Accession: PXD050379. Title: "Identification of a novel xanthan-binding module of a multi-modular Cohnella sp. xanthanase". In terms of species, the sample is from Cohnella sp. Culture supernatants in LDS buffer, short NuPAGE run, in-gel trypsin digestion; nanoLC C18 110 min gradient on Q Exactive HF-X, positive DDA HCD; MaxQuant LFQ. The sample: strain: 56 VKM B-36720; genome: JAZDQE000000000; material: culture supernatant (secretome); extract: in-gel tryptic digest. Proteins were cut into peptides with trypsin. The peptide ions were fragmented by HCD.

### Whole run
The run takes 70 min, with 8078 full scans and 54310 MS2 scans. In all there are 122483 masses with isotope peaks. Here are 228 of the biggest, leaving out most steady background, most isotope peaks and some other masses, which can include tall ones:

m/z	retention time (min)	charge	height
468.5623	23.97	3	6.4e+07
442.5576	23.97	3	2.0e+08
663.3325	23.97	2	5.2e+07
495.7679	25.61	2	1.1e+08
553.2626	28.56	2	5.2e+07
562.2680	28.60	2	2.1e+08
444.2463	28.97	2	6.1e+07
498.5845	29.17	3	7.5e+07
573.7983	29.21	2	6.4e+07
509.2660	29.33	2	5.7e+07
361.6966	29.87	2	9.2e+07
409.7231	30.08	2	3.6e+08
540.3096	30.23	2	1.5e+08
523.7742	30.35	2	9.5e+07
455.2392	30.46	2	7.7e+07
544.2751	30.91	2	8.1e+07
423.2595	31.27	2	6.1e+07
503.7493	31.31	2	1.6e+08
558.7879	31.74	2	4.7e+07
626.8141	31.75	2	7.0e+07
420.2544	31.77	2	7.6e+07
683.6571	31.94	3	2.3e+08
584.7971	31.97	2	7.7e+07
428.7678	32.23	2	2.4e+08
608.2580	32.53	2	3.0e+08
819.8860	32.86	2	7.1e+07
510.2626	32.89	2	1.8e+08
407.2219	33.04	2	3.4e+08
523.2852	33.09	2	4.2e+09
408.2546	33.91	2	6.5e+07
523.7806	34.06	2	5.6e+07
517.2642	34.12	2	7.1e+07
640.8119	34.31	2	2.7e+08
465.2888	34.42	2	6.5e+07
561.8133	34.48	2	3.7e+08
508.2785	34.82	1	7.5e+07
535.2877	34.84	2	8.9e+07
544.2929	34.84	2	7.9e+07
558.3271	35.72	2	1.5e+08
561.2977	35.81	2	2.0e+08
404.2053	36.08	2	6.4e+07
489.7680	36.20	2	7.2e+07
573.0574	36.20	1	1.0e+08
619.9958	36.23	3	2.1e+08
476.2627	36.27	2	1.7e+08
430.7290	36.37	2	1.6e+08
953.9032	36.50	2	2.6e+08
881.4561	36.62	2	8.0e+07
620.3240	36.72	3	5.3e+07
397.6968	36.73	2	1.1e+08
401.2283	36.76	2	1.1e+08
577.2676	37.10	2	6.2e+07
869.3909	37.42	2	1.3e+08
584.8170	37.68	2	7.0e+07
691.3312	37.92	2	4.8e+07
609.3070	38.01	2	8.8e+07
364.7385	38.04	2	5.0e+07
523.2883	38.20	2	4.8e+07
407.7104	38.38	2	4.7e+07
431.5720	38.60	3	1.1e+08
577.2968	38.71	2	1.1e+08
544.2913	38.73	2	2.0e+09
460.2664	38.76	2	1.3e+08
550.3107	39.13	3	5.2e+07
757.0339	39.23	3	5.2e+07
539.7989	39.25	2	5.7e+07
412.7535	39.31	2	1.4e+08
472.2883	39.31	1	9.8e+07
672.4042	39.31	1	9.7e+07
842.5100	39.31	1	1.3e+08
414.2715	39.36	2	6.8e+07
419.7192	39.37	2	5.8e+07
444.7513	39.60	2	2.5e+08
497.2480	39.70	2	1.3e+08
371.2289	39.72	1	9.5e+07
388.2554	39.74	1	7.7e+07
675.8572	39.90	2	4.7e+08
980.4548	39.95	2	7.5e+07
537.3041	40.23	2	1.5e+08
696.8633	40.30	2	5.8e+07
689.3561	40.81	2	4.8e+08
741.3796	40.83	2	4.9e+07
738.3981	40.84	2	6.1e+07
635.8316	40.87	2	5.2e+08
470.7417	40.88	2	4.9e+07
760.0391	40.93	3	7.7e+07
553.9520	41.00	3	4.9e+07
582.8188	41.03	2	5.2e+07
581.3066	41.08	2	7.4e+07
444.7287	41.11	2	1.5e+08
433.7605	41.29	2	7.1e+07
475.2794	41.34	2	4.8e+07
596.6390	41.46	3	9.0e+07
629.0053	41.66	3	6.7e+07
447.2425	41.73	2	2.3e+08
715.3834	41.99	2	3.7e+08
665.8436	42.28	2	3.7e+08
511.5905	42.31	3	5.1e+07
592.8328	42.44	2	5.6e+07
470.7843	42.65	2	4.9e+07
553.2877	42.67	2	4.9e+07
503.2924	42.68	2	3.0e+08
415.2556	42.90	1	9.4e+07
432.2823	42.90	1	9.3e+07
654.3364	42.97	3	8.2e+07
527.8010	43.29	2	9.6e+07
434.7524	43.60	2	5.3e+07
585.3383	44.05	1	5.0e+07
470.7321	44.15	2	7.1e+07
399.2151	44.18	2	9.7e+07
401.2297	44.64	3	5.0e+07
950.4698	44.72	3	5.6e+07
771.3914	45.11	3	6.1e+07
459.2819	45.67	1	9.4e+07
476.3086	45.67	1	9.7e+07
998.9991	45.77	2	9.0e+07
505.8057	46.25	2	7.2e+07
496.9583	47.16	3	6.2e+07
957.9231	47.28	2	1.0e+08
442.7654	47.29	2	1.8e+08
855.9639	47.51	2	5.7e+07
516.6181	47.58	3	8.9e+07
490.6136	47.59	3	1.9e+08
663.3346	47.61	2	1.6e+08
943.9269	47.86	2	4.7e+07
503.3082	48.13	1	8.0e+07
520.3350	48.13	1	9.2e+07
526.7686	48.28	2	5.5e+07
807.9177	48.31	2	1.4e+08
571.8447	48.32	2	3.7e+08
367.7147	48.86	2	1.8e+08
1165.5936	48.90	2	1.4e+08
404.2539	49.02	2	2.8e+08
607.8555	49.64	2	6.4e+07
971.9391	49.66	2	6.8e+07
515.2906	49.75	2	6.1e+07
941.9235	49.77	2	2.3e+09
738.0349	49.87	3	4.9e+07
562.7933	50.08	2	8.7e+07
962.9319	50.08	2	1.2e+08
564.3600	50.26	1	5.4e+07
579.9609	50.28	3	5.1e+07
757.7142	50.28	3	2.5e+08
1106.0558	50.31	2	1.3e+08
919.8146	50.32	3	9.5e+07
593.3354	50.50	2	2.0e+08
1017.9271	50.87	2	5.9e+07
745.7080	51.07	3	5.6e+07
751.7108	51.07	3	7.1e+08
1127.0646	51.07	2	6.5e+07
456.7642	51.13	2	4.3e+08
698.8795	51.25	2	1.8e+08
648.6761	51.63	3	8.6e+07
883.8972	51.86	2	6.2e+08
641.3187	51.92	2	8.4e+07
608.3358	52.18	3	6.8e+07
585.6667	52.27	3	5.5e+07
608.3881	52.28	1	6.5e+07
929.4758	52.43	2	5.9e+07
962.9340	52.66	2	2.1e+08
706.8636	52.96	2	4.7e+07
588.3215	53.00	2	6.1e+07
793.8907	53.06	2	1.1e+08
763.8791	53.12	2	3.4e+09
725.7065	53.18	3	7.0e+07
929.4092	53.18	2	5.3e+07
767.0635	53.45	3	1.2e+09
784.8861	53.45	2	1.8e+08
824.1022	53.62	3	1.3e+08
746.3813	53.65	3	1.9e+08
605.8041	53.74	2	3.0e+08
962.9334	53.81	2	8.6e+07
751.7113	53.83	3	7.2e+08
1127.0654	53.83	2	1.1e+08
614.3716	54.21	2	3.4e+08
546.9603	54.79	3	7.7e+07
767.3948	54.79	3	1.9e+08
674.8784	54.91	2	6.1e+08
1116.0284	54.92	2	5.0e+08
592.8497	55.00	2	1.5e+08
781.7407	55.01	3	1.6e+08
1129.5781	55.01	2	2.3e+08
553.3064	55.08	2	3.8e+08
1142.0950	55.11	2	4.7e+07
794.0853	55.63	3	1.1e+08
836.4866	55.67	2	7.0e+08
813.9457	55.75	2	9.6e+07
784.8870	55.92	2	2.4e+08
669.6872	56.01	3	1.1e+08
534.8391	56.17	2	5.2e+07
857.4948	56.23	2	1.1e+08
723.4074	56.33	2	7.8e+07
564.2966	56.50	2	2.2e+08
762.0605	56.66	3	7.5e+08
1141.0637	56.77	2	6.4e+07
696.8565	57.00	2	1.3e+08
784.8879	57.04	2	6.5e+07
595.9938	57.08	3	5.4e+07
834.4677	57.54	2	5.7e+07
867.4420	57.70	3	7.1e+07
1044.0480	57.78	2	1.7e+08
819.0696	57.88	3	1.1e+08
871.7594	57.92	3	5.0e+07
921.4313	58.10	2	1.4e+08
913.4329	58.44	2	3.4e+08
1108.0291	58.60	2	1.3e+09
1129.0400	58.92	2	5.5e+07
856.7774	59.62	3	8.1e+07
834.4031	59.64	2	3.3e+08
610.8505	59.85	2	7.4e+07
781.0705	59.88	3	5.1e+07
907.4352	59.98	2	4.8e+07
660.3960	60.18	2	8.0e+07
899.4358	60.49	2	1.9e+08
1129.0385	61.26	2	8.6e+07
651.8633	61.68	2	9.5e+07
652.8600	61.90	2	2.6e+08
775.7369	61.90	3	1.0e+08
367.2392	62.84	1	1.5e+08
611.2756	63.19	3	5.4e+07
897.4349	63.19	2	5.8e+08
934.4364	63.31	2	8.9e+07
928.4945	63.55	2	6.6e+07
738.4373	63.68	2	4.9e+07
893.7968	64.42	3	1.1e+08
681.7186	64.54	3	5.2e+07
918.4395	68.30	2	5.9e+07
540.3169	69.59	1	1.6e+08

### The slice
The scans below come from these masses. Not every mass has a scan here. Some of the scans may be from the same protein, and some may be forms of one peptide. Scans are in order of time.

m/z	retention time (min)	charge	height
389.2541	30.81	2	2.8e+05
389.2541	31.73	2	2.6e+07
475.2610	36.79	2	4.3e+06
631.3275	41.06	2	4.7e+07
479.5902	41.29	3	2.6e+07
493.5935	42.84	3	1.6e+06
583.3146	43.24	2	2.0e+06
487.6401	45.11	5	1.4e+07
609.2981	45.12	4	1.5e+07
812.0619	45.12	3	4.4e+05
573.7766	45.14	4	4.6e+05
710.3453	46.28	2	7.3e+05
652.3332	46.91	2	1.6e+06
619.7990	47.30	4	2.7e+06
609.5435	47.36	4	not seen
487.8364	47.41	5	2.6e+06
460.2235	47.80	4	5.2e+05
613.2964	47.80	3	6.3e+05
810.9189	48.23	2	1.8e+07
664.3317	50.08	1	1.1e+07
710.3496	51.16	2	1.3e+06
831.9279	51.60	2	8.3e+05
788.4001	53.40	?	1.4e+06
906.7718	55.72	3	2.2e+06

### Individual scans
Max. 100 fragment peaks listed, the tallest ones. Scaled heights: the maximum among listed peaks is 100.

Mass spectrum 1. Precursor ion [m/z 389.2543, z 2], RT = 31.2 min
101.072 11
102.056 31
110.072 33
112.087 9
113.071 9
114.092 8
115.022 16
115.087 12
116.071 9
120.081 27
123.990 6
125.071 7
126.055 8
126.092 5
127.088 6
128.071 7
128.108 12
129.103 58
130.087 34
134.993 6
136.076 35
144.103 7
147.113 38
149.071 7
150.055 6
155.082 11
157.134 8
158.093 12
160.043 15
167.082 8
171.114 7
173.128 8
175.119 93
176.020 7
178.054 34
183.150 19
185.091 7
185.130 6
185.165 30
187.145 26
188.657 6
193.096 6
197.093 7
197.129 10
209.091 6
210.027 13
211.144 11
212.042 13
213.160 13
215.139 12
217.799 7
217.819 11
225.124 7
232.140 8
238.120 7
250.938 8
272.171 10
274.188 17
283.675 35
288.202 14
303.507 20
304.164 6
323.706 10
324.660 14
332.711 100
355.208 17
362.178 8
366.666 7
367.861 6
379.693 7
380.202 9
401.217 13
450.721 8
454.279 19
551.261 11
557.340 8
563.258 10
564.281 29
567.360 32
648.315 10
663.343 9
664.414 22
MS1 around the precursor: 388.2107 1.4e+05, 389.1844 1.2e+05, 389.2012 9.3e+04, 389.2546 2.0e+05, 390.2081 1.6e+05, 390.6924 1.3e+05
Leading candidate: LPLVHAK
Reliability: good
Assignments:
110.072 → imm H
129.103 → y1-H2O
130.087 → y1-NH3
147.113 → y1
183.150 → a2
211.144 → b2
332.711 → y6^2
355.208 → y3
454.279 → y4
567.360 → y5
664.414 → y6

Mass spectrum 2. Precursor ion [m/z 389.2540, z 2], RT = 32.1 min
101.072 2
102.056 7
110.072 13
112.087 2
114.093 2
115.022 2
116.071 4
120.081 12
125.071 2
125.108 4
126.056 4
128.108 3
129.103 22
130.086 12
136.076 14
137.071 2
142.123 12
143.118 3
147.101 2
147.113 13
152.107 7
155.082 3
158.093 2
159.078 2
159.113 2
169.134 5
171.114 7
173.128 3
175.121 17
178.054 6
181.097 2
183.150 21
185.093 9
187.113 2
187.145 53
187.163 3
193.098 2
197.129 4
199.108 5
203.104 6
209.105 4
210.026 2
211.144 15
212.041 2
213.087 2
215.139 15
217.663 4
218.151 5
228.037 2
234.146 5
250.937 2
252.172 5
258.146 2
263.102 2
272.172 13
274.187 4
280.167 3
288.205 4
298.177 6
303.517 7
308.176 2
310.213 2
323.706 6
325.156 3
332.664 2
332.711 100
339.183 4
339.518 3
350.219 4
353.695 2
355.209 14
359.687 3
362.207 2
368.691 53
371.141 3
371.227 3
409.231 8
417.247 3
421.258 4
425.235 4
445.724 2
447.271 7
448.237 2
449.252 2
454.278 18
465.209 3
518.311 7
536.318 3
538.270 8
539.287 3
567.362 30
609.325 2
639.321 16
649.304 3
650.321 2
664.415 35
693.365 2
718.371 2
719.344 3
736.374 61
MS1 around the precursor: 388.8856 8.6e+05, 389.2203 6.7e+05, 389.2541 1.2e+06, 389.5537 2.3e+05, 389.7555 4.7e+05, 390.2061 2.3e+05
The same precursor as scan 1. The peaks in common include scan 1's b2, y1, y3, y4, y5, y6 and y6^2.
Leading candidate: LPLVHAK
Reliability: firm
Assignments:
110.072 → imm H
129.103 → y1-H2O
130.086 → y1-NH3
147.113 → y1
183.150 → a2
211.144 → b2
218.151 → y2
310.213 → internal PLV
332.711 → y6^2
350.219 → internal LVH
355.209 → y3
421.258 → internal LVHA
447.271 → internal PLVH
454.278 → y4
518.311 → internal PLVHA
567.362 → y5
664.415 → y6

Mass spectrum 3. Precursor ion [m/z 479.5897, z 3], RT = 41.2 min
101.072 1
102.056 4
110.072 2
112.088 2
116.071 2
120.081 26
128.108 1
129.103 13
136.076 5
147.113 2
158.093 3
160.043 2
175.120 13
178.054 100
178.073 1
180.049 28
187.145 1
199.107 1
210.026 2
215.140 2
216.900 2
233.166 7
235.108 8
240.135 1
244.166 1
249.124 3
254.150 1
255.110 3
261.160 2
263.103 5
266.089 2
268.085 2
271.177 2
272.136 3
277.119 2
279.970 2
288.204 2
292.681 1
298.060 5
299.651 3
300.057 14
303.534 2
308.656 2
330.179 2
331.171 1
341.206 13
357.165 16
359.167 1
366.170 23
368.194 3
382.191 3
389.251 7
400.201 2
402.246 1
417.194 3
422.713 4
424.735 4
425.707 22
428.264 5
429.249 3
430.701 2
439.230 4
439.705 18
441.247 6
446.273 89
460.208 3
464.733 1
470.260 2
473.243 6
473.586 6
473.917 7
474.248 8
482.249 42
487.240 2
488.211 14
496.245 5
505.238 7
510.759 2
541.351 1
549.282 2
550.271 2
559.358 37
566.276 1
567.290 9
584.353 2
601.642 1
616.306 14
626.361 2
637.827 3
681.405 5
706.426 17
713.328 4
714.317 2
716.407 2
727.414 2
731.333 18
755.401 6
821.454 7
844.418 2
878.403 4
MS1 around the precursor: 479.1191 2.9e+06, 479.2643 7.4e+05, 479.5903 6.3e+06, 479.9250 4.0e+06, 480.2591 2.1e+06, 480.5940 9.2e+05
Leading candidate: DRSEKDFLGTIR
Reliability: firm
Assignments:
102.056 → imm E
112.088 → imm R-NH3
120.081 → imm F
158.093 → y1-NH3
175.120 → y1
187.145 → internal TI-CO
215.140 → internal TI
233.166 → internal FL-CO
235.108 → internal DF-CO
255.110 → b2-NH3
261.160 → internal FL
263.103 → internal DF
271.177 → y2-NH3
272.136 → b2
288.204 → y2
299.651 → b5-H2O^2
308.656 → b5^2
331.171 → a3
357.165 → b6-H2O^2
359.167 → b3
366.170 → b6^2
389.251 → y3
428.264 → y4-H2O
429.249 → y4-NH3
430.701 → b7-H2O^2
439.705 → b7^2
441.247 → y11^3
446.273 → y4
460.208 → internal SEKD
473.586 → prec-H2O^3
473.917 → prec-NH3^3
474.248 → prec-NH3^3 13C
487.240 → b8-H2O^2
488.211 → b4
496.245 → b8^2
541.351 → y5-H2O
559.358 → y5
566.276 → b10-H2O^2
616.306 → b5
706.426 → y6
713.328 → b6-H2O
731.333 → b6
821.454 → y7
878.403 → b7

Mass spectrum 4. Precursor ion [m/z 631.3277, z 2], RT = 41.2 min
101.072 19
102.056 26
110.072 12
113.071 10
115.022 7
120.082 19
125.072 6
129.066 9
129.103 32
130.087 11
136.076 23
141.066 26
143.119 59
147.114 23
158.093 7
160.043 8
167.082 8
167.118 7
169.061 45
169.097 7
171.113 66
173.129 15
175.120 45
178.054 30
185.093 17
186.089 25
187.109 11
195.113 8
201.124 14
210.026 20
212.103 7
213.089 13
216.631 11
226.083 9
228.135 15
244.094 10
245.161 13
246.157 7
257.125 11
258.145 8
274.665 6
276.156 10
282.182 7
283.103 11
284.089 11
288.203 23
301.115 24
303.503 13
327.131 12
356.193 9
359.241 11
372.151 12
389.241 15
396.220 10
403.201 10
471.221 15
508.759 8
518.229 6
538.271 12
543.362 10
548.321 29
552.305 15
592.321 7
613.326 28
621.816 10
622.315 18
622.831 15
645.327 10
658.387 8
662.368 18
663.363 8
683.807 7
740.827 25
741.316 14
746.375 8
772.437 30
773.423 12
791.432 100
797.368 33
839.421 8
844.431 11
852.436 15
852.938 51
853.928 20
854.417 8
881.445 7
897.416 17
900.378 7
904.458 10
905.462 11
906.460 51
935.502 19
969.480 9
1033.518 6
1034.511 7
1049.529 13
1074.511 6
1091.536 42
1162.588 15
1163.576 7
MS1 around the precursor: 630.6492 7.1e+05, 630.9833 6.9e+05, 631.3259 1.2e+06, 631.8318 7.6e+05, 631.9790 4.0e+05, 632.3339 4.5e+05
Leading candidate: VAGQDPAAYIEK
Reliability: firm
Assignments:
101.072 → imm Q
102.056 → imm E
129.103 → y1-H2O
130.087 → y1-NH3
136.076 → imm Y
143.119 → a2
147.114 → y1
171.113 → b2
228.135 → b3
257.125 → internal AGQ
258.145 → y2-H2O
276.156 → y2
301.115 → internal GQD
356.193 → b4
372.151 → internal AGQD
389.241 → y3
396.220 → y7^2
403.201 → internal PAAY
471.221 → b5
508.759 → y9-H2O^2
552.305 → y4
645.327 → internal PAAYIE
773.423 → y7-H2O
791.432 → y7
906.460 → y8
1034.511 → y9
1074.511 → y10-NH3
1091.536 → y10

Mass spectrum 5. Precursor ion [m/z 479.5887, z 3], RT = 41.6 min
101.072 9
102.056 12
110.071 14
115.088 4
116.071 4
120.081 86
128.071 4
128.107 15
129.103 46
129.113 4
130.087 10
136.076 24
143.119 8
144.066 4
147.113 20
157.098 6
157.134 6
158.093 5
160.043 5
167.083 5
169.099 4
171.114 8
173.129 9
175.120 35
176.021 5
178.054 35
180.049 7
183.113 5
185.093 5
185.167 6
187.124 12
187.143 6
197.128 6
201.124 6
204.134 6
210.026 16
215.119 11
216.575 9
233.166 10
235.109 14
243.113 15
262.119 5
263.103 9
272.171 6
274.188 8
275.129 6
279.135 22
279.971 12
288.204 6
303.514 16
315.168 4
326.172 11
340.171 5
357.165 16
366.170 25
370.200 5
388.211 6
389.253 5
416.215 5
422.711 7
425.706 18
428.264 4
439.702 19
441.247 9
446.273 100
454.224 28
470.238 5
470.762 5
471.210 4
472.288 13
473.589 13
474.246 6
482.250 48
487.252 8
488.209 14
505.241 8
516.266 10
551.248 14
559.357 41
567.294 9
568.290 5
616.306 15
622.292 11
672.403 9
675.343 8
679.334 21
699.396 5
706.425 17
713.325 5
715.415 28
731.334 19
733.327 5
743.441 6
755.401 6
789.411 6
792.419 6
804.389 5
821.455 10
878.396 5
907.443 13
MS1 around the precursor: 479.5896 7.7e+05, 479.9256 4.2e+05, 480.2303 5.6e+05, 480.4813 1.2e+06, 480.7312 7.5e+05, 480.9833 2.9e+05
Same precursor as scan 3 and at about the same time. The peaks in common include scan 3's y1, y2, y3, y4, y5, y6, y7 and y11^3.
Leading candidate: DRSEKDFLGTIR
Reliability: firm
Assignments:
102.056 → imm E
120.081 → imm F
129.113 → imm R
158.093 → y1-NH3
175.120 → y1
288.204 → y2
357.165 → b6-H2O^2
366.170 → b6^2
389.253 → y3
428.264 → y4-H2O
439.702 → b7^2
441.247 → y11^3
446.273 → y4
473.589 → prec-H2O^3
488.209 → b4
559.357 → y5
616.306 → b5
706.425 → y6
713.325 → b6-H2O
731.334 → b6
821.455 → y7
878.396 → b7
Apparently also in the isolation window: HHIAGYLDFNQAAM(+15.99)EGK [z=4] - y1 147.113, y2 204.134, b3 388.211, b5 516.266, y5 551.248, y6 622.292, b6 679.334, b7 792.419, b8 907.443

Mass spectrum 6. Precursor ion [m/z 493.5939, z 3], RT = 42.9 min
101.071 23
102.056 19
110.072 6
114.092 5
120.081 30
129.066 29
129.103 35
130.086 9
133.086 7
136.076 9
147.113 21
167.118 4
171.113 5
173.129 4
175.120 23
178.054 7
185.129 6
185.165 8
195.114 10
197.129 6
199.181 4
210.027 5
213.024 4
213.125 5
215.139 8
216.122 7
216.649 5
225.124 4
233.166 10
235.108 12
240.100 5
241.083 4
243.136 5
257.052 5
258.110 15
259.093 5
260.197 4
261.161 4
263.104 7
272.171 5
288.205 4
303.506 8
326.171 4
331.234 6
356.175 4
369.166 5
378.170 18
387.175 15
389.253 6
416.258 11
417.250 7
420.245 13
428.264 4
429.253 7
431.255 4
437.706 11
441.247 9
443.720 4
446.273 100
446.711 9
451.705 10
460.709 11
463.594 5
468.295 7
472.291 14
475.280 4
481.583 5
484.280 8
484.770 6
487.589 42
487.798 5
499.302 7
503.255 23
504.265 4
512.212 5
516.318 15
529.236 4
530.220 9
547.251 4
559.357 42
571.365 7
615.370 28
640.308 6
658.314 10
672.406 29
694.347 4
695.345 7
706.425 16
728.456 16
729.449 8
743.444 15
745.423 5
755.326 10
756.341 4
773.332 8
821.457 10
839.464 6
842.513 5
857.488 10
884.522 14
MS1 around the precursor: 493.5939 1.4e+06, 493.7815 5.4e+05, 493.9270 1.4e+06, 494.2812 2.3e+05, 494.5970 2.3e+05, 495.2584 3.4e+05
Against scan 3, the neutral mass is about 42.01 Da heavier. The peaks in common include scan 3's y1, y2, y3, y4, y5, y6, y7 and y11^3. Moved by the same mass, divided by the ion's charge: that scan's b4 to 530.220, b5 to 658.314, b6 to 773.332, b6^2 to 387.175, b7^2 to 460.709.
Leading candidate: (+42.01)-DRSEKDFLGTIR
Reliability: fair
Assignments:
102.056 → imm E
120.081 → imm F
175.120 → y1
288.205 → y2
378.170 → b6-H2O^2
387.175 → b6^2
389.253 → y3
428.264 → y4-H2O
429.253 → y4-NH3
441.247 → y11^3
446.273 → y4
451.705 → b7-H2O^2
460.709 → b7^2
475.280 → y8^2
487.589 → prec-H2O^3
512.212 → b4-H2O
530.220 → b4
559.357 → y5
640.308 → b5-H2O
658.314 → b5
706.425 → y6
755.326 → b6-H2O
773.332 → b6
821.457 → y7

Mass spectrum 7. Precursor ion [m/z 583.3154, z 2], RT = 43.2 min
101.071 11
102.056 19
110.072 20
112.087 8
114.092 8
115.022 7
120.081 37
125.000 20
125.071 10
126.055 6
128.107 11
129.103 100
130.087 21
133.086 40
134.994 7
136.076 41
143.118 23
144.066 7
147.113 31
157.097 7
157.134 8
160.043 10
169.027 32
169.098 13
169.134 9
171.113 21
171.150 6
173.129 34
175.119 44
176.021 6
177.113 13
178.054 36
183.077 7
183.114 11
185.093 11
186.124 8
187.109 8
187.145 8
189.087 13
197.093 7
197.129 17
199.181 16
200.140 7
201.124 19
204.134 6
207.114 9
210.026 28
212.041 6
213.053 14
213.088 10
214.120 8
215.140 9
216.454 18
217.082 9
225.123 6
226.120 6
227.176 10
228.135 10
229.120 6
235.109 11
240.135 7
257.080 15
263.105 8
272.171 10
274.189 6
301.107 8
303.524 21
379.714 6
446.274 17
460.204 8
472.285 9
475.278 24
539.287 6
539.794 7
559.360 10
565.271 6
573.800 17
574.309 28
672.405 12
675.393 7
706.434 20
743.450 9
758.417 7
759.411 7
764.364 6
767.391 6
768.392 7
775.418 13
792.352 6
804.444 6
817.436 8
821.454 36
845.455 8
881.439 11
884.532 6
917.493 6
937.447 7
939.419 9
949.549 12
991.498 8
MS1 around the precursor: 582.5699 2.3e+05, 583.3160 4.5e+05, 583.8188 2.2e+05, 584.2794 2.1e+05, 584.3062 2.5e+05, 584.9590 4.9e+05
Compared with scan 5, this peptide measures about 271.13 Da lighter. The peaks in common include that scan's y1, y4, y5 and y7. Shifted by that mass: scan 5's b4 to 217.082 (b2 here), b6 to 460.204 (b4 here).
Leading candidate: SEKDFLGTIR
Reliability: firm
Assignments:
102.056 → imm E
112.087 → imm R-NH3
120.081 → imm F
175.119 → y1
189.087 → a2
217.082 → b2
446.274 → y4
460.204 → b4
475.278 → y8^2
539.794 → y9^2
559.360 → y5
574.309 → prec-H2O^2
821.454 → y7
949.549 → y8

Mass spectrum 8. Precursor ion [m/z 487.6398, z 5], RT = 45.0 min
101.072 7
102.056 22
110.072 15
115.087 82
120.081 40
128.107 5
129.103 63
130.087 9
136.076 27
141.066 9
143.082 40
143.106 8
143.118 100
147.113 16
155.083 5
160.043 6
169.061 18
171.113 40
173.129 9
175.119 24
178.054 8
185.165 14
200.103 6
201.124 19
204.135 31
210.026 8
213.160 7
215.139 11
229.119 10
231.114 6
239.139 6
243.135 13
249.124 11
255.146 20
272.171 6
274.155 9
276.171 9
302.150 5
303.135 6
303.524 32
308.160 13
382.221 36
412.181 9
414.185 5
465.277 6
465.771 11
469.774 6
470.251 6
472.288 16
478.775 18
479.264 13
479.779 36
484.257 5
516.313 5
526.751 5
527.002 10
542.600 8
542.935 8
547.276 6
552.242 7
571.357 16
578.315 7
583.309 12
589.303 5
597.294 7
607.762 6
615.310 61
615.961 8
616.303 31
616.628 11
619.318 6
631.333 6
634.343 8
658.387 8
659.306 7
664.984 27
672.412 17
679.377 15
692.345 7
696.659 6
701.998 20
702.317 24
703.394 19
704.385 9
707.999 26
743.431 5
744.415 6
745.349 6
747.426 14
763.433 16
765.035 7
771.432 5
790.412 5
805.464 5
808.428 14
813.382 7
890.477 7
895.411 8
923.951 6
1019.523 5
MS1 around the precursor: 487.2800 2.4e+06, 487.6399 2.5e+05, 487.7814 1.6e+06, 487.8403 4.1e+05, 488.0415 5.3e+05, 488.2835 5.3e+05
Leading candidate: AAGLEFGYHNHAFEFKPAQDGK
Reliability: firm
Assignments:
101.072 → imm Q
102.056 → imm E
110.072 → imm H
115.087 → a2
120.081 → imm F
129.103 → y1-H2O
130.087 → y1-NH3
136.076 → imm Y
143.082 → b2
147.113 → y1
200.103 → b3
204.135 → y2
308.160 → y6^2
412.181 → internal PAQD
542.600 → y14^3
542.935 → y14^3 13C
589.303 → b6
597.294 → y6-H2O
615.310 → y6
615.961 → y16^3
619.318 → y11^2
664.984 → y17^3
707.999 → y18^3
890.477 → y8
1019.523 → y9

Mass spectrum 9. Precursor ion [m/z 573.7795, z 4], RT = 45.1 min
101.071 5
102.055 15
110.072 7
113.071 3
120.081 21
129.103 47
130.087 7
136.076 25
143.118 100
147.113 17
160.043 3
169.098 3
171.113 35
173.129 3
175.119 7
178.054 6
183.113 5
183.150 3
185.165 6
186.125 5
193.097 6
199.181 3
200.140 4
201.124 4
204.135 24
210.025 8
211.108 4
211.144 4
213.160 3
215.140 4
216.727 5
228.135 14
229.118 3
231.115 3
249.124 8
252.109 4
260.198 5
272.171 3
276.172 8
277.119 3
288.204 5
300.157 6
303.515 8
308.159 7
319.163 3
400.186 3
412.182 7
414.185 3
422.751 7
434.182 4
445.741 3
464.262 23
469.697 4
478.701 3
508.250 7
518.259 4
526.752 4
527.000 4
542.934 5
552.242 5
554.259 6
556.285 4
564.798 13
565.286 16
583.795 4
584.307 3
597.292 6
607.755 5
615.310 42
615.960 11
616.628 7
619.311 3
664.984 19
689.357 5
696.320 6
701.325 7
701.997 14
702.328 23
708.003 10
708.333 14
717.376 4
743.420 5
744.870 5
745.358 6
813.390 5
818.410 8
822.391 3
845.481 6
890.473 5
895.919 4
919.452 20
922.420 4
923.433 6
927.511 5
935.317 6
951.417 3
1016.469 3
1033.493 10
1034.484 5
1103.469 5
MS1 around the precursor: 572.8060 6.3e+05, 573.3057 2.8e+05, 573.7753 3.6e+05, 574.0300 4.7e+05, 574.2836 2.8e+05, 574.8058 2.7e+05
Compared with scan 8, this peptide measures about 142.07 Da lighter. The two peak together, so the shorter may have broken off the longer in the ion source. Recurring here: scan 8's y1, y2, y6, y6^2, y8, y11^2, y17^3 and y18^3.
Leading candidate: GLEFGYHNHAFEFKPAQDGK
Reliability: firm
Assignments:
101.071 → imm Q
102.055 → imm E
110.072 → imm H
120.081 → imm F
129.103 → y1-H2O
130.087 → y1-NH3
136.076 → imm Y
143.118 → a2
147.113 → y1
169.098 → internal PA
171.113 → b2
186.125 → y2-H2O
204.135 → y2
249.124 → internal EF-CO
252.109 → internal HN
276.172 → internal FK
277.119 → internal EF
300.157 → b3
308.159 → y6^2
319.163 → y3
412.182 → internal PAQD
445.741 → y8^2
518.259 → y5
583.795 → y10^2
597.292 → y6-H2O
615.310 → y6
615.960 → b16^3
619.311 → y11^2
664.984 → y17^3
708.003 → y18^3
708.333 → y18^3 13C
744.870 → y13^2
813.390 → y14^2
890.473 → y8
923.433 → b16^2

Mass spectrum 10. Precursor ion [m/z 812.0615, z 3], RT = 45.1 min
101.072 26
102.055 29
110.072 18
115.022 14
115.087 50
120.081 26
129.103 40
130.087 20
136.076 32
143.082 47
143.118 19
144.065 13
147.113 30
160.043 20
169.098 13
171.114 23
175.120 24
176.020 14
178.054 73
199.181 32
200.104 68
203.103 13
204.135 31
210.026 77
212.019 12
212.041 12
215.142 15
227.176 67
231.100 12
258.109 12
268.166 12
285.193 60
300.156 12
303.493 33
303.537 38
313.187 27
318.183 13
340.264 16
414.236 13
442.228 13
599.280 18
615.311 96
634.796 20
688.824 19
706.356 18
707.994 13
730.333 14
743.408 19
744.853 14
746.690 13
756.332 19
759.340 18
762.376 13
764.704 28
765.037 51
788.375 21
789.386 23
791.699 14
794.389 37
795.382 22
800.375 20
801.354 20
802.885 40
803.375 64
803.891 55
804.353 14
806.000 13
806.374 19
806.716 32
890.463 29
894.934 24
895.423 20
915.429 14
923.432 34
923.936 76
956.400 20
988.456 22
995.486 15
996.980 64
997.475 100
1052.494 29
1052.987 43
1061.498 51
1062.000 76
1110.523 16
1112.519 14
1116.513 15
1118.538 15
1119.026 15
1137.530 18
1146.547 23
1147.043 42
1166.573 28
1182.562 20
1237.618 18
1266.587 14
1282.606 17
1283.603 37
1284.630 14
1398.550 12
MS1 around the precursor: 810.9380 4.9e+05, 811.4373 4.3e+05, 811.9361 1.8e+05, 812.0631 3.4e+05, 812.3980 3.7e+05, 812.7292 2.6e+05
Same neutral mass as scan 8, at another charge and at about the same time. Recurring here: that scan's b2, b3, y1, y2, y6 and y8.
Leading candidate: AAGLEFGYHNHAFEFKPAQDGK
Reliability: firm
Assignments:
101.072 → imm Q
102.055 → imm E
110.072 → imm H
115.087 → a2
120.081 → imm F
129.103 → y1-H2O
130.087 → y1-NH3
136.076 → imm Y
143.082 → b2
147.113 → y1
200.104 → b3
204.135 → y2
285.193 → a4
300.156 → internal GLE
313.187 → b4
414.236 → a5
442.228 → b5
599.280 → b11^2
615.311 → y6
634.796 → b12^2
743.408 → y7
764.704 → y20^3
765.037 → y20^3 13C
788.375 → y21^3
806.374 → prec-NH3^3
890.463 → y8
894.934 → y15^2
923.432 → y16^2
988.456 → y17-NH3^2
996.980 → y17^2
997.475 → y17^2 13C
1052.494 → y18-H2O^2
1052.987 → y18-NH3^2
1061.498 → y18^2
1062.000 → y18^2 13C
1137.530 → y20-H2O^2
1146.547 → y20^2
1147.043 → y20^2 13C
1166.573 → y10
1237.618 → y11

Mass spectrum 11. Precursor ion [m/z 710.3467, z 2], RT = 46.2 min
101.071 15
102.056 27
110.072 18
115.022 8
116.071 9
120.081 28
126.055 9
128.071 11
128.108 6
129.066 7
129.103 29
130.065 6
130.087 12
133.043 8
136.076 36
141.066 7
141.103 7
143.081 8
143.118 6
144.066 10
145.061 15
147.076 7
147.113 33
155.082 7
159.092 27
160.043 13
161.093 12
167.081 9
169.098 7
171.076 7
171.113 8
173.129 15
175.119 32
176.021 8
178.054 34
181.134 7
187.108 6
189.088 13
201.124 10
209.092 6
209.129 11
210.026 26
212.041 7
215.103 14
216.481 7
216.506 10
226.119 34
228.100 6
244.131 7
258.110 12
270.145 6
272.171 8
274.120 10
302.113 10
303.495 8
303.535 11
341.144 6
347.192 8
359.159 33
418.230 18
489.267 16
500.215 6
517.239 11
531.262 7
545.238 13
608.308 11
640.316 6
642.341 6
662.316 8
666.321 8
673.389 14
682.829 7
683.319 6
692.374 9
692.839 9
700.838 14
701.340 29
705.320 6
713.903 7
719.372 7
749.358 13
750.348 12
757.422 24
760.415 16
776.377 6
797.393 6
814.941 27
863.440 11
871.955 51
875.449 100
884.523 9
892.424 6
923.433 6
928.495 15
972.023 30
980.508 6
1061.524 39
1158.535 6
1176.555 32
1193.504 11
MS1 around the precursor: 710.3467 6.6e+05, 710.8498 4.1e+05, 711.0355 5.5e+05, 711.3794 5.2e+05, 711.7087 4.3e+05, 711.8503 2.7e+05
Leading candidate: GSVN(+0.98)WDSALAAAEK
Reliability: firm
Assignments:
102.056 → imm E
129.103 → y1-H2O
130.087 → y1-NH3
145.061 → b2
147.113 → y1
159.092 → imm W
226.119 → b3-H2O
244.131 → b3
341.144 → b4-H2O
347.192 → y3
359.159 → b4
418.230 → y4
489.267 → y5
517.239 → a5
531.262 → y10^2
545.238 → b5
673.389 → y7
701.340 → prec-H2O^2
760.415 → y8
875.449 → y9
1061.524 → y10
1158.535 → y11-H2O
1176.555 → y11

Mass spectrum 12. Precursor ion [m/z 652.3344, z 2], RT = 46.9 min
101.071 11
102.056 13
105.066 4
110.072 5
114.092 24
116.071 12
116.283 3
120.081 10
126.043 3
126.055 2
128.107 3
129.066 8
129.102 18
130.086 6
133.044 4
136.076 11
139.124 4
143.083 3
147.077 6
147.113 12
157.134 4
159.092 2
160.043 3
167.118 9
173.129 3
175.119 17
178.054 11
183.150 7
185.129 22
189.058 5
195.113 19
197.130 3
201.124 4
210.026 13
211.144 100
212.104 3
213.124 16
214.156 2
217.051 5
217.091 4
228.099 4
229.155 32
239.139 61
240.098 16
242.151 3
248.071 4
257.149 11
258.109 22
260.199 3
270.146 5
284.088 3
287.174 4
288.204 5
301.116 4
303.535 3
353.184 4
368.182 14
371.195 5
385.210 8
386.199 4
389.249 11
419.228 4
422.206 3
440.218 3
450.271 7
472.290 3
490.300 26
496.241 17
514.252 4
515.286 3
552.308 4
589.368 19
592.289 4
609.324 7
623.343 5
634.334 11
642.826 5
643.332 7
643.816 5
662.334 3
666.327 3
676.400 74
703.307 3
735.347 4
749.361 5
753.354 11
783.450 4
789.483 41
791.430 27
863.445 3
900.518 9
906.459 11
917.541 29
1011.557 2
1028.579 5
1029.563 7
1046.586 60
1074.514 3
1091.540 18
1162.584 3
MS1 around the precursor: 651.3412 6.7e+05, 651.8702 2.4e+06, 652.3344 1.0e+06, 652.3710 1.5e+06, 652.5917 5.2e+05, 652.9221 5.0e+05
Relative to scan 4, this peptide measures about 42.01 Da heavier. Recurring here: that scan's y1, y4, y7, y8 and y10. Moved by the same mass: that scan's b2 to 213.124, b3 to 270.146.
Leading candidate: (+42.01)-VAGQDPAAYIEK
Reliability: fair
Assignments:
101.071 → imm Q
102.056 → imm E
114.092 → a1
129.102 → y1-H2O
130.086 → y1-NH3
136.076 → imm Y
147.113 → y1
185.129 → a2
195.113 → b2-H2O
213.124 → b2
242.151 → a3
270.146 → b3
552.308 → y4
623.343 → y5
643.332 → prec-H2O^2
643.816 → prec-NH3^2
791.430 → y7
906.459 → y8
1074.514 → y10-NH3
1091.540 → y10
1162.584 → y11

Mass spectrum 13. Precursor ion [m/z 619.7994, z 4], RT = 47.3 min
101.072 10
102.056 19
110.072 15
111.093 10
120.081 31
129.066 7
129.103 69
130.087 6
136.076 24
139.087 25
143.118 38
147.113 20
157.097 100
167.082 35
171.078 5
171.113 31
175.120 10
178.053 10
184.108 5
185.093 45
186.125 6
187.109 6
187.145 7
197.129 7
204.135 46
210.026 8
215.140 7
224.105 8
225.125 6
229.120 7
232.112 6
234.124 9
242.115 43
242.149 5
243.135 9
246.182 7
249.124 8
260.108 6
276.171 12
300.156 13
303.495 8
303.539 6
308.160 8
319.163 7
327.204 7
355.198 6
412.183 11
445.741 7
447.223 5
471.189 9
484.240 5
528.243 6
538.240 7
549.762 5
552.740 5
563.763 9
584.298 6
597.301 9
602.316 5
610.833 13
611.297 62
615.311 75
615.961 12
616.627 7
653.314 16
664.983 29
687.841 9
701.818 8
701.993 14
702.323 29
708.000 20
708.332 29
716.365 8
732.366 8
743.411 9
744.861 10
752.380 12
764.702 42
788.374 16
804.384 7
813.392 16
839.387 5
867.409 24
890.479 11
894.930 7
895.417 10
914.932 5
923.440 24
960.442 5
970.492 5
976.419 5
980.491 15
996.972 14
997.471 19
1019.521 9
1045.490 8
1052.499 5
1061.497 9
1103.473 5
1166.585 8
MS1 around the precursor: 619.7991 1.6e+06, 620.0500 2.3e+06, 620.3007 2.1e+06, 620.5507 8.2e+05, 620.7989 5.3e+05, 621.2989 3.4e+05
Against scan 10, this peptide measures about 42.01 Da heavier. Shared peaks include scan 10's y8, y10, y15^2, y16^2, y17^2, y18^2, y20^3 and y21^3. Moved by the same mass: scan 10's b2 to 185.093, b3 to 242.115, b4 to 355.198, b5 to 484.240.
Leading candidate: (+42.01)-AAGLEFGYHNHAFEFKPAQDGK
Reliability: fair
Assignments:
101.072 → imm Q
102.056 → imm E
110.072 → imm H
120.081 → imm F
129.066 → internal AG
129.103 → y1-H2O
130.087 → y1-NH3
136.076 → imm Y
143.118 → internal GL-CO
147.113 → y1
157.097 → a2
167.082 → b2-H2O
171.113 → internal GL
185.093 → b2
186.125 → y2-H2O
187.109 → y2-NH3
204.135 → y2
215.140 → internal LE-CO
224.105 → b3-H2O
225.125 → internal LE-H2O
242.115 → b3
242.149 → internal AGL
243.135 → internal LE
276.171 → internal FK
300.156 → internal GLE
308.160 → y6^2
319.163 → y3
327.204 → a4
355.198 → b4
412.183 → internal PAQD
445.741 → y8^2
447.223 → y4
484.240 → b5
597.301 → y6-H2O
615.311 → y6
615.961 → y16^3
664.983 → y17^3
687.841 → y12^2
708.000 → y18^3
708.332 → y18^3 13C
743.411 → y7
744.861 → y13^2
764.702 → y20^3
788.374 → y21^3
804.384 → y14-H2O^2
813.392 → y14^2
890.479 → y8
894.930 → y15^2
914.932 → y16-NH3^2
923.440 → y16^2
996.972 → y17^2
997.471 → y17^2 13C
1019.521 → y9
1052.499 → y18-H2O^2
1061.497 → y18^2
1166.585 → y10

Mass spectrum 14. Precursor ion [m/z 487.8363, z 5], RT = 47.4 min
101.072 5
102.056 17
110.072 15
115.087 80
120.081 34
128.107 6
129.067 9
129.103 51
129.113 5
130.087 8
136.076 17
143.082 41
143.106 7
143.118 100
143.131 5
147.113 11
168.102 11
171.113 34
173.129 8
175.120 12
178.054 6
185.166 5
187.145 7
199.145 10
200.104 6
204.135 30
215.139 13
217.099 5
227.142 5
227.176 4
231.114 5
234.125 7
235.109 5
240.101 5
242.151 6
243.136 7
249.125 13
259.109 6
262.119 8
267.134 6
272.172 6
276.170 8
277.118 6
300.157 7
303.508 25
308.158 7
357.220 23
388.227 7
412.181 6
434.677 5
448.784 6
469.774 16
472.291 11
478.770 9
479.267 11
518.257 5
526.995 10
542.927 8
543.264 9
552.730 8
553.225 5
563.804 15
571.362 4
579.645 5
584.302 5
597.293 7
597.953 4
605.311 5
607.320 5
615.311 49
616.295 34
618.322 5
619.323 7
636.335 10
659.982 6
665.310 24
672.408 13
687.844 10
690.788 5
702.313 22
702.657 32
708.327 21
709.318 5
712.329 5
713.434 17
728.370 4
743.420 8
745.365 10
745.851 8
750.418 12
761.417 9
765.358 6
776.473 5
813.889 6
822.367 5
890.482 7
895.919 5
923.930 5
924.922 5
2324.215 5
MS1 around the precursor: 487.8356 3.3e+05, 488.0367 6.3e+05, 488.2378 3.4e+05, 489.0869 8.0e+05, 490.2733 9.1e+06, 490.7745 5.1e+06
Compared with scan 10, the neutral mass is about 0.98 Da heavier. Recurring here: that scan's b2, b3, y1, y2, y6 and y8. Shifted by that mass, divided by the ion's charge: scan 10's y16^2 to 923.930.
Leading candidate: AAGLEFGYHN(+0.98)HAFEFKPAQDGK
Reliability: good
Assignments:
101.072 → imm Q
102.056 → imm E
110.072 → imm H
115.087 → a2
120.081 → imm F
129.103 → y1-H2O
130.087 → y1-NH3
136.076 → imm Y
143.082 → b2
147.113 → y1
200.104 → b3
204.135 → y2
242.151 → internal AGL
300.157 → internal GLE
308.158 → y6^2
412.181 → internal PAQD
518.257 → y5
542.927 → y14^3
543.264 → y14^3 13C
615.311 → y6
616.295 → y16^3
619.323 → y11^2
665.310 → y17^3
687.844 → y12^2
708.327 → y18^3
745.365 → y13^2
813.889 → y14^2
890.482 → y8
923.930 → y16^2

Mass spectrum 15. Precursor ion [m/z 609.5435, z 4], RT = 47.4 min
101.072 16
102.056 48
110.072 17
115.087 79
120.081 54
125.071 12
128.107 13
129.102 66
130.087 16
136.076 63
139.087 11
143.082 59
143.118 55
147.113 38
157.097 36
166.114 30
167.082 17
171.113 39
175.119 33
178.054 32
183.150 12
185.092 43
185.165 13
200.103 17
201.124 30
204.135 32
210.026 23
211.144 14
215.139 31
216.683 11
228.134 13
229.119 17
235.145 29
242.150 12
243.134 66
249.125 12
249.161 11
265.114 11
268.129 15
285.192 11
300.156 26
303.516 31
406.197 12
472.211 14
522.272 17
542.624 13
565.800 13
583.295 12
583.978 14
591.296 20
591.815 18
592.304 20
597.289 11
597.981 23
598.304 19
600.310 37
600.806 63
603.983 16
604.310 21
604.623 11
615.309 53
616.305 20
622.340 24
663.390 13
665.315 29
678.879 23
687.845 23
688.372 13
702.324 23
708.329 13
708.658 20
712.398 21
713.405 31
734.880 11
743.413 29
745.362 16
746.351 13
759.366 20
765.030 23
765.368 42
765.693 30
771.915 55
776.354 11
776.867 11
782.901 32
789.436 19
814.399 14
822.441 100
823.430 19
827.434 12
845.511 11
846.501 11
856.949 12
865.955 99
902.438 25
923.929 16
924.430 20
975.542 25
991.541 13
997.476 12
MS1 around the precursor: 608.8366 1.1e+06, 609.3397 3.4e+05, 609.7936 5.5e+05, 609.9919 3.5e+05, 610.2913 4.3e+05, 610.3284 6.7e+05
Same neutral mass as scan 14, in a different charge state and at about the same time. The peaks in common include scan 14's y1, y2, y6, y12^2, y13^2, y16^2, y17^3 and y18^3.
Leading candidate: AAGLEFGYHN(+0.98)HAFEFKPAQDGK
Reliability: good
Assignments:
101.072 → imm Q
102.056 → imm E
110.072 → imm H
115.087 → a2
120.081 → imm F
125.071 → b2-H2O
129.102 → y1-H2O
130.087 → y1-NH3
136.076 → imm Y
143.082 → b2
147.113 → y1
200.103 → b3
204.135 → y2
242.150 → internal AGL
300.156 → internal GLE
597.289 → y15^3
615.309 → y6
665.315 → y17^3
687.845 → y12^2
708.329 → y18^3
708.658 → y18^3 13C
743.413 → y7
745.362 → y13^2
765.030 → y20^3
765.368 → y20^3 13C
923.929 → y16^2
924.430 → y16^2 13C
997.476 → y17^2

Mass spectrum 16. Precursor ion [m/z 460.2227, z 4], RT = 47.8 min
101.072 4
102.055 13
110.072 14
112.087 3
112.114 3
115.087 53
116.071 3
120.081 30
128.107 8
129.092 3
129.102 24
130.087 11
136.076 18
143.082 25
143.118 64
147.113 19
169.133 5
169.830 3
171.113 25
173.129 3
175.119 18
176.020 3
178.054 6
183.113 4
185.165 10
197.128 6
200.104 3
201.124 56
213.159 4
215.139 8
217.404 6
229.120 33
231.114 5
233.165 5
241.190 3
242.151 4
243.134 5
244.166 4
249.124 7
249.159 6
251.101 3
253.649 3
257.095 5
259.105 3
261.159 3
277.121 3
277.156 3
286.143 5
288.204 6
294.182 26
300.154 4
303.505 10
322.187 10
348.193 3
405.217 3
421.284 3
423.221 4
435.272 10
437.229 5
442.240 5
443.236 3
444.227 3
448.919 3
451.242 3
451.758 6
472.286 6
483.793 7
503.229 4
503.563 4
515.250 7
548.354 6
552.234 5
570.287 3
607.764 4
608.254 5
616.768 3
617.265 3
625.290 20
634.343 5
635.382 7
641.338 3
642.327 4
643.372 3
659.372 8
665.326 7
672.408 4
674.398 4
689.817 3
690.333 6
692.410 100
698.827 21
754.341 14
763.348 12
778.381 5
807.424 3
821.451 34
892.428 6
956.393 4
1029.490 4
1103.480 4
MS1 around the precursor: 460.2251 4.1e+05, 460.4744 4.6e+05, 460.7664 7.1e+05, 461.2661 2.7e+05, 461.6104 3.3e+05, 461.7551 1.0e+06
Against scan 8, the neutral mass is about 596.30 Da lighter. The peaks in common include scan 8's b2, b3 and y1. Moved by the same mass: that scan's y8 to 294.182 (y2 here), y9 to 423.221 (y3 here).
Leading candidate: AAGLEFGYHNHAFEFK
Reliability: firm
Assignments:
102.055 → imm E
110.072 → imm H
115.087 → a2
120.081 → imm F
129.102 → y1-H2O
130.087 → y1-NH3
136.076 → imm Y
143.082 → b2
147.113 → y1
200.104 → b3
242.151 → internal AGL
277.156 → y2-NH3
294.182 → y2
300.154 → internal GLE
405.217 → y3-H2O
423.221 → y3
515.250 → y8^2
552.234 → internal YHNH
570.287 → y4
625.290 → y10^2
641.338 → y5
689.817 → y11-H2O^2
698.827 → y11^2
754.341 → y12-H2O^2
763.348 → y12^2
778.381 → y6
892.428 → y7
1029.490 → y8

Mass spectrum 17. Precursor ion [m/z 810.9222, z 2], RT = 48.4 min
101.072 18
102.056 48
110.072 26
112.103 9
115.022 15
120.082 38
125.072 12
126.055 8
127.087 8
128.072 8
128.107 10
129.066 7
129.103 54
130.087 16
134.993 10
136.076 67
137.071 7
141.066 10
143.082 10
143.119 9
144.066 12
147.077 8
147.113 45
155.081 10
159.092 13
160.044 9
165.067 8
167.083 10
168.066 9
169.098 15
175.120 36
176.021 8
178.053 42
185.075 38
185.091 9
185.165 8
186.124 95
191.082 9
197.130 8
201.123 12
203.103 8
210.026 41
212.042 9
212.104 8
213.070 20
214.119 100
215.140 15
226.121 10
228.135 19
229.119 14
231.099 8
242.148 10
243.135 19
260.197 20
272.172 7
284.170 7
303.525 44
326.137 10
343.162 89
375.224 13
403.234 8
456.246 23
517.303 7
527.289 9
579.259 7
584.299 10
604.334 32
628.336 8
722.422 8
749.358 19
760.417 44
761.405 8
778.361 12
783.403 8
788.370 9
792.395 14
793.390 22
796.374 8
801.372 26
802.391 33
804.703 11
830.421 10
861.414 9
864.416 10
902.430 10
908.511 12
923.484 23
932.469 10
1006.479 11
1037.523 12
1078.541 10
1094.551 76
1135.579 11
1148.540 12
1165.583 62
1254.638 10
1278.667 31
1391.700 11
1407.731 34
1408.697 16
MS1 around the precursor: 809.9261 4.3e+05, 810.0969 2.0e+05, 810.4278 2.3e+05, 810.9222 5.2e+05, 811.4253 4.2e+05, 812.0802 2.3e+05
Leading candidate: NVELAGNYGVSAADLK
Reliability: firm
Assignments:
101.072 → internal AG-CO
102.056 → imm E
129.066 → internal AG
129.103 → y1-H2O
130.087 → y1-NH3
136.076 → imm Y
143.082 → internal AA
147.113 → y1
186.124 → a2
201.123 → internal VE-CO
214.119 → b2
215.140 → internal EL-CO
229.119 → internal VE
242.148 → internal LAG
243.135 → internal EL
260.197 → y2
326.137 → b3-NH3
343.162 → b3
375.224 → y3
456.246 → b4
517.303 → y5
527.289 → b5
584.299 → b6
604.334 → y6
760.417 → y8
802.391 → prec-NH3^2
861.414 → b8
923.484 → y9
1037.523 → y10
1094.551 → y11
1148.540 → y12-NH3
1165.583 → y12
1278.667 → y13
1407.731 → y14

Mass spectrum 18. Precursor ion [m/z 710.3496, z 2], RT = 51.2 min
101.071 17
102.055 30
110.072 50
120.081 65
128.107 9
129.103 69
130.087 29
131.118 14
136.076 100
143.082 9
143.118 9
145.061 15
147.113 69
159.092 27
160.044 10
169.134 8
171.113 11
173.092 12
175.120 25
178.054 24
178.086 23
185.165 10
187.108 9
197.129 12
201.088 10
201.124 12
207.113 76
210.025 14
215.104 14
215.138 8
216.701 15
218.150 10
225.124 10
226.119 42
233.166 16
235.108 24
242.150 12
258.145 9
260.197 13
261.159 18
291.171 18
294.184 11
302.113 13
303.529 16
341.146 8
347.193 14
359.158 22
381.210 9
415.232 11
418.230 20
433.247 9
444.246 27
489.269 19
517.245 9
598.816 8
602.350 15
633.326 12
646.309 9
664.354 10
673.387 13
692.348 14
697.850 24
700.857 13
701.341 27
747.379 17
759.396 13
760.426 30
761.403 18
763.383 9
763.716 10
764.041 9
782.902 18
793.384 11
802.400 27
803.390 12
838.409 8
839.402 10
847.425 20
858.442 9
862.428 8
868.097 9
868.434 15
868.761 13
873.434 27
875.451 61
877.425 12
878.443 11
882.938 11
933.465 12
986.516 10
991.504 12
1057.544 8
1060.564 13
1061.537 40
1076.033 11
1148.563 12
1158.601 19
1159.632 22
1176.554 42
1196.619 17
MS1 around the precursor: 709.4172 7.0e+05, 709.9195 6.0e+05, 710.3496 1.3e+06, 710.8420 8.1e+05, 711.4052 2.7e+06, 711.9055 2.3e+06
Same precursor as scan 11, but 5 min later. The peaks in common include scan 11's y3, y4, y5, y7, y8, y9, y10 and y11.
Leading candidate: GSVN(+0.98)WDSALAAAEK
Reliability: firm
Assignments:
102.055 → imm E
129.103 → y1-H2O
130.087 → y1-NH3
145.061 → b2
147.113 → y1
159.092 → imm W
226.119 → b3-H2O
258.145 → y2-H2O
341.146 → b4-H2O
347.193 → y3
359.158 → b4
418.230 → y4
489.269 → y5
602.350 → y6
673.387 → y7
701.341 → prec-H2O^2
760.426 → y8
875.451 → y9
1061.537 → y10
1176.554 → y11

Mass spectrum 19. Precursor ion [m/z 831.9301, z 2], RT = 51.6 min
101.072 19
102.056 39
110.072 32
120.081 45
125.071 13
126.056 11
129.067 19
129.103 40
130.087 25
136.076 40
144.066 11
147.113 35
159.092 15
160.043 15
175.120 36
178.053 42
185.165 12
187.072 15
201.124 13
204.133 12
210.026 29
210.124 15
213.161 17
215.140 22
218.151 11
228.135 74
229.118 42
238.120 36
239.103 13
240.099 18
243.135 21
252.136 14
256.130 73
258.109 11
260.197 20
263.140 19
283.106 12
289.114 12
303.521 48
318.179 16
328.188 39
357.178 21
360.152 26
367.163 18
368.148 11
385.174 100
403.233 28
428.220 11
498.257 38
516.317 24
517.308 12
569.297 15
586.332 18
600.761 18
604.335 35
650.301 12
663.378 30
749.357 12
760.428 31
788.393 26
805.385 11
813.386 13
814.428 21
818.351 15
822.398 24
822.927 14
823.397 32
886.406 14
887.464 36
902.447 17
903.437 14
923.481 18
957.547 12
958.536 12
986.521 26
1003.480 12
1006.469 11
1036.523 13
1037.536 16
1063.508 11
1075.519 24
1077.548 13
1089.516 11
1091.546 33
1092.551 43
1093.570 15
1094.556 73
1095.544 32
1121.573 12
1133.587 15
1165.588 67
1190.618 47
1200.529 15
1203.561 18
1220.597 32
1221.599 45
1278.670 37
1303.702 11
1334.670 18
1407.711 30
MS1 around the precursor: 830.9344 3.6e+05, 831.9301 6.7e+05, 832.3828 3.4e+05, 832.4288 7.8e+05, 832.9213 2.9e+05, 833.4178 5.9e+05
Relative to scan 17, this peptide measures about 42.02 Da heavier. Recurring here: that scan's y6, y8, y9, y10, y11, y12, y13 and y14. Shifted by that mass: that scan's b2 to 256.130, b3 to 385.174, b4 to 498.257, b5 to 569.297, b8 to 903.437.
Leading candidate: (+42.01)-NVELAGNYGVSAADLK
Reliability: fair
Assignments:
102.056 → imm E
129.067 → a1
129.103 → y1-H2O
130.087 → y1-NH3
136.076 → imm Y
147.113 → y1
228.135 → a2
238.120 → b2-H2O
239.103 → b2-NH3
256.130 → b2
258.109 → internal AAD
260.197 → y2
357.178 → a3
367.163 → b3-H2O
368.148 → b3-NH3
385.174 → b3
498.257 → b4
569.297 → b5
604.335 → y6
760.428 → y8
822.927 → prec-H2O^2
823.397 → prec-NH3^2
886.406 → b8-NH3
903.437 → b8
923.481 → y9
1037.536 → y10
1094.556 → y11
1165.588 → y12
1278.670 → y13
1407.711 → y14

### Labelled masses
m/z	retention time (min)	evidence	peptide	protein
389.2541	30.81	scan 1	LPLVHAK	Sugar phosphate isomerase/epimerase (A0ABT6TRC8)
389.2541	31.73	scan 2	LPLVHAK	Sugar phosphate isomerase/epimerase (A0ABT6TRC8)
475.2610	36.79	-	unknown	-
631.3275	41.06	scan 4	VAGQDPAAYIEK	Sugar phosphate isomerase/epimerase (A0ABT6TRC8)
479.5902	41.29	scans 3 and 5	DRSEKDFLGTIR	Sugar phosphate isomerase/epimerase (A0ABT6TRC8)
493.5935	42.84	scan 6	(+42.01)-DRSEKDFLGTIR (uncertain)	Sugar phosphate isomerase/epimerase (A0ABT6TRC8), if the peptide is right
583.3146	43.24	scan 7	SEKDFLGTIR	Sugar phosphate isomerase/epimerase (A0ABT6TRC8)
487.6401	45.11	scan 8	AAGLEFGYHNHAFEFKPAQDGK	Sugar phosphate isomerase/epimerase (A0ABT6TRC8)
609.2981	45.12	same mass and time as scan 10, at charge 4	AAGLEFGYHNHAFEFKPAQDGK	Sugar phosphate isomerase/epimerase (A0ABT6TRC8)
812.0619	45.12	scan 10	AAGLEFGYHNHAFEFKPAQDGK	Sugar phosphate isomerase/epimerase (A0ABT6TRC8)
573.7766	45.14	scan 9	GLEFGYHNHAFEFKPAQDGK	Sugar phosphate isomerase/epimerase (A0ABT6TRC8)
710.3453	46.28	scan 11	GSVN(+0.98)WDSALAAAEK	Sugar phosphate isomerase/epimerase (A0ABT6TRC8)
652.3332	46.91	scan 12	(+42.01)-VAGQDPAAYIEK (uncertain)	Sugar phosphate isomerase/epimerase (A0ABT6TRC8), if the peptide is right
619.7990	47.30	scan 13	(+42.01)-AAGLEFGYHNHAFEFKPAQDGK (uncertain)	Sugar phosphate isomerase/epimerase (A0ABT6TRC8), if the peptide is right
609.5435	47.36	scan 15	AAGLEFGYHN(+0.98)HAFEFKPAQDGK	Sugar phosphate isomerase/epimerase (A0ABT6TRC8)
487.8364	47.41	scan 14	AAGLEFGYHN(+0.98)HAFEFKPAQDGK	Sugar phosphate isomerase/epimerase (A0ABT6TRC8)
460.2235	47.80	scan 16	AAGLEFGYHNHAFEFK	Sugar phosphate isomerase/epimerase (A0ABT6TRC8)
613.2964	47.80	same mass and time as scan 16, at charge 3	AAGLEFGYHNHAFEFK	Sugar phosphate isomerase/epimerase (A0ABT6TRC8)
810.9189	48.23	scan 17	NVELAGNYGVSAADLK	Sugar phosphate isomerase/epimerase (A0ABT6TRC8)
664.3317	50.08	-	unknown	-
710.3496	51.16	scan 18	GSVN(+0.98)WDSALAAAEK	Sugar phosphate isomerase/epimerase (A0ABT6TRC8)
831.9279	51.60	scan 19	(+42.01)-NVELAGNYGVSAADLK (uncertain)	Sugar phosphate isomerase/epimerase (A0ABT6TRC8), if the peptide is right
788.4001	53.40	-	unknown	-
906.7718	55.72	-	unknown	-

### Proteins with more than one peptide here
- Scans 1, 2, 3, 4, 5, 7, 8, 9, 10, 11, 14, 15, 16, 17 and 18: 9 peptides of Sugar phosphate isomerase/epimerase (KB449_27810, A0ABT6TRC8, Cohnella hashimotonis). These scans cover residues 15-26, 35-50, 126-147, 173-184, 189-195 and 209-222 of its 256 residues. Scans 6, 12, 13 and 19 may belong here too.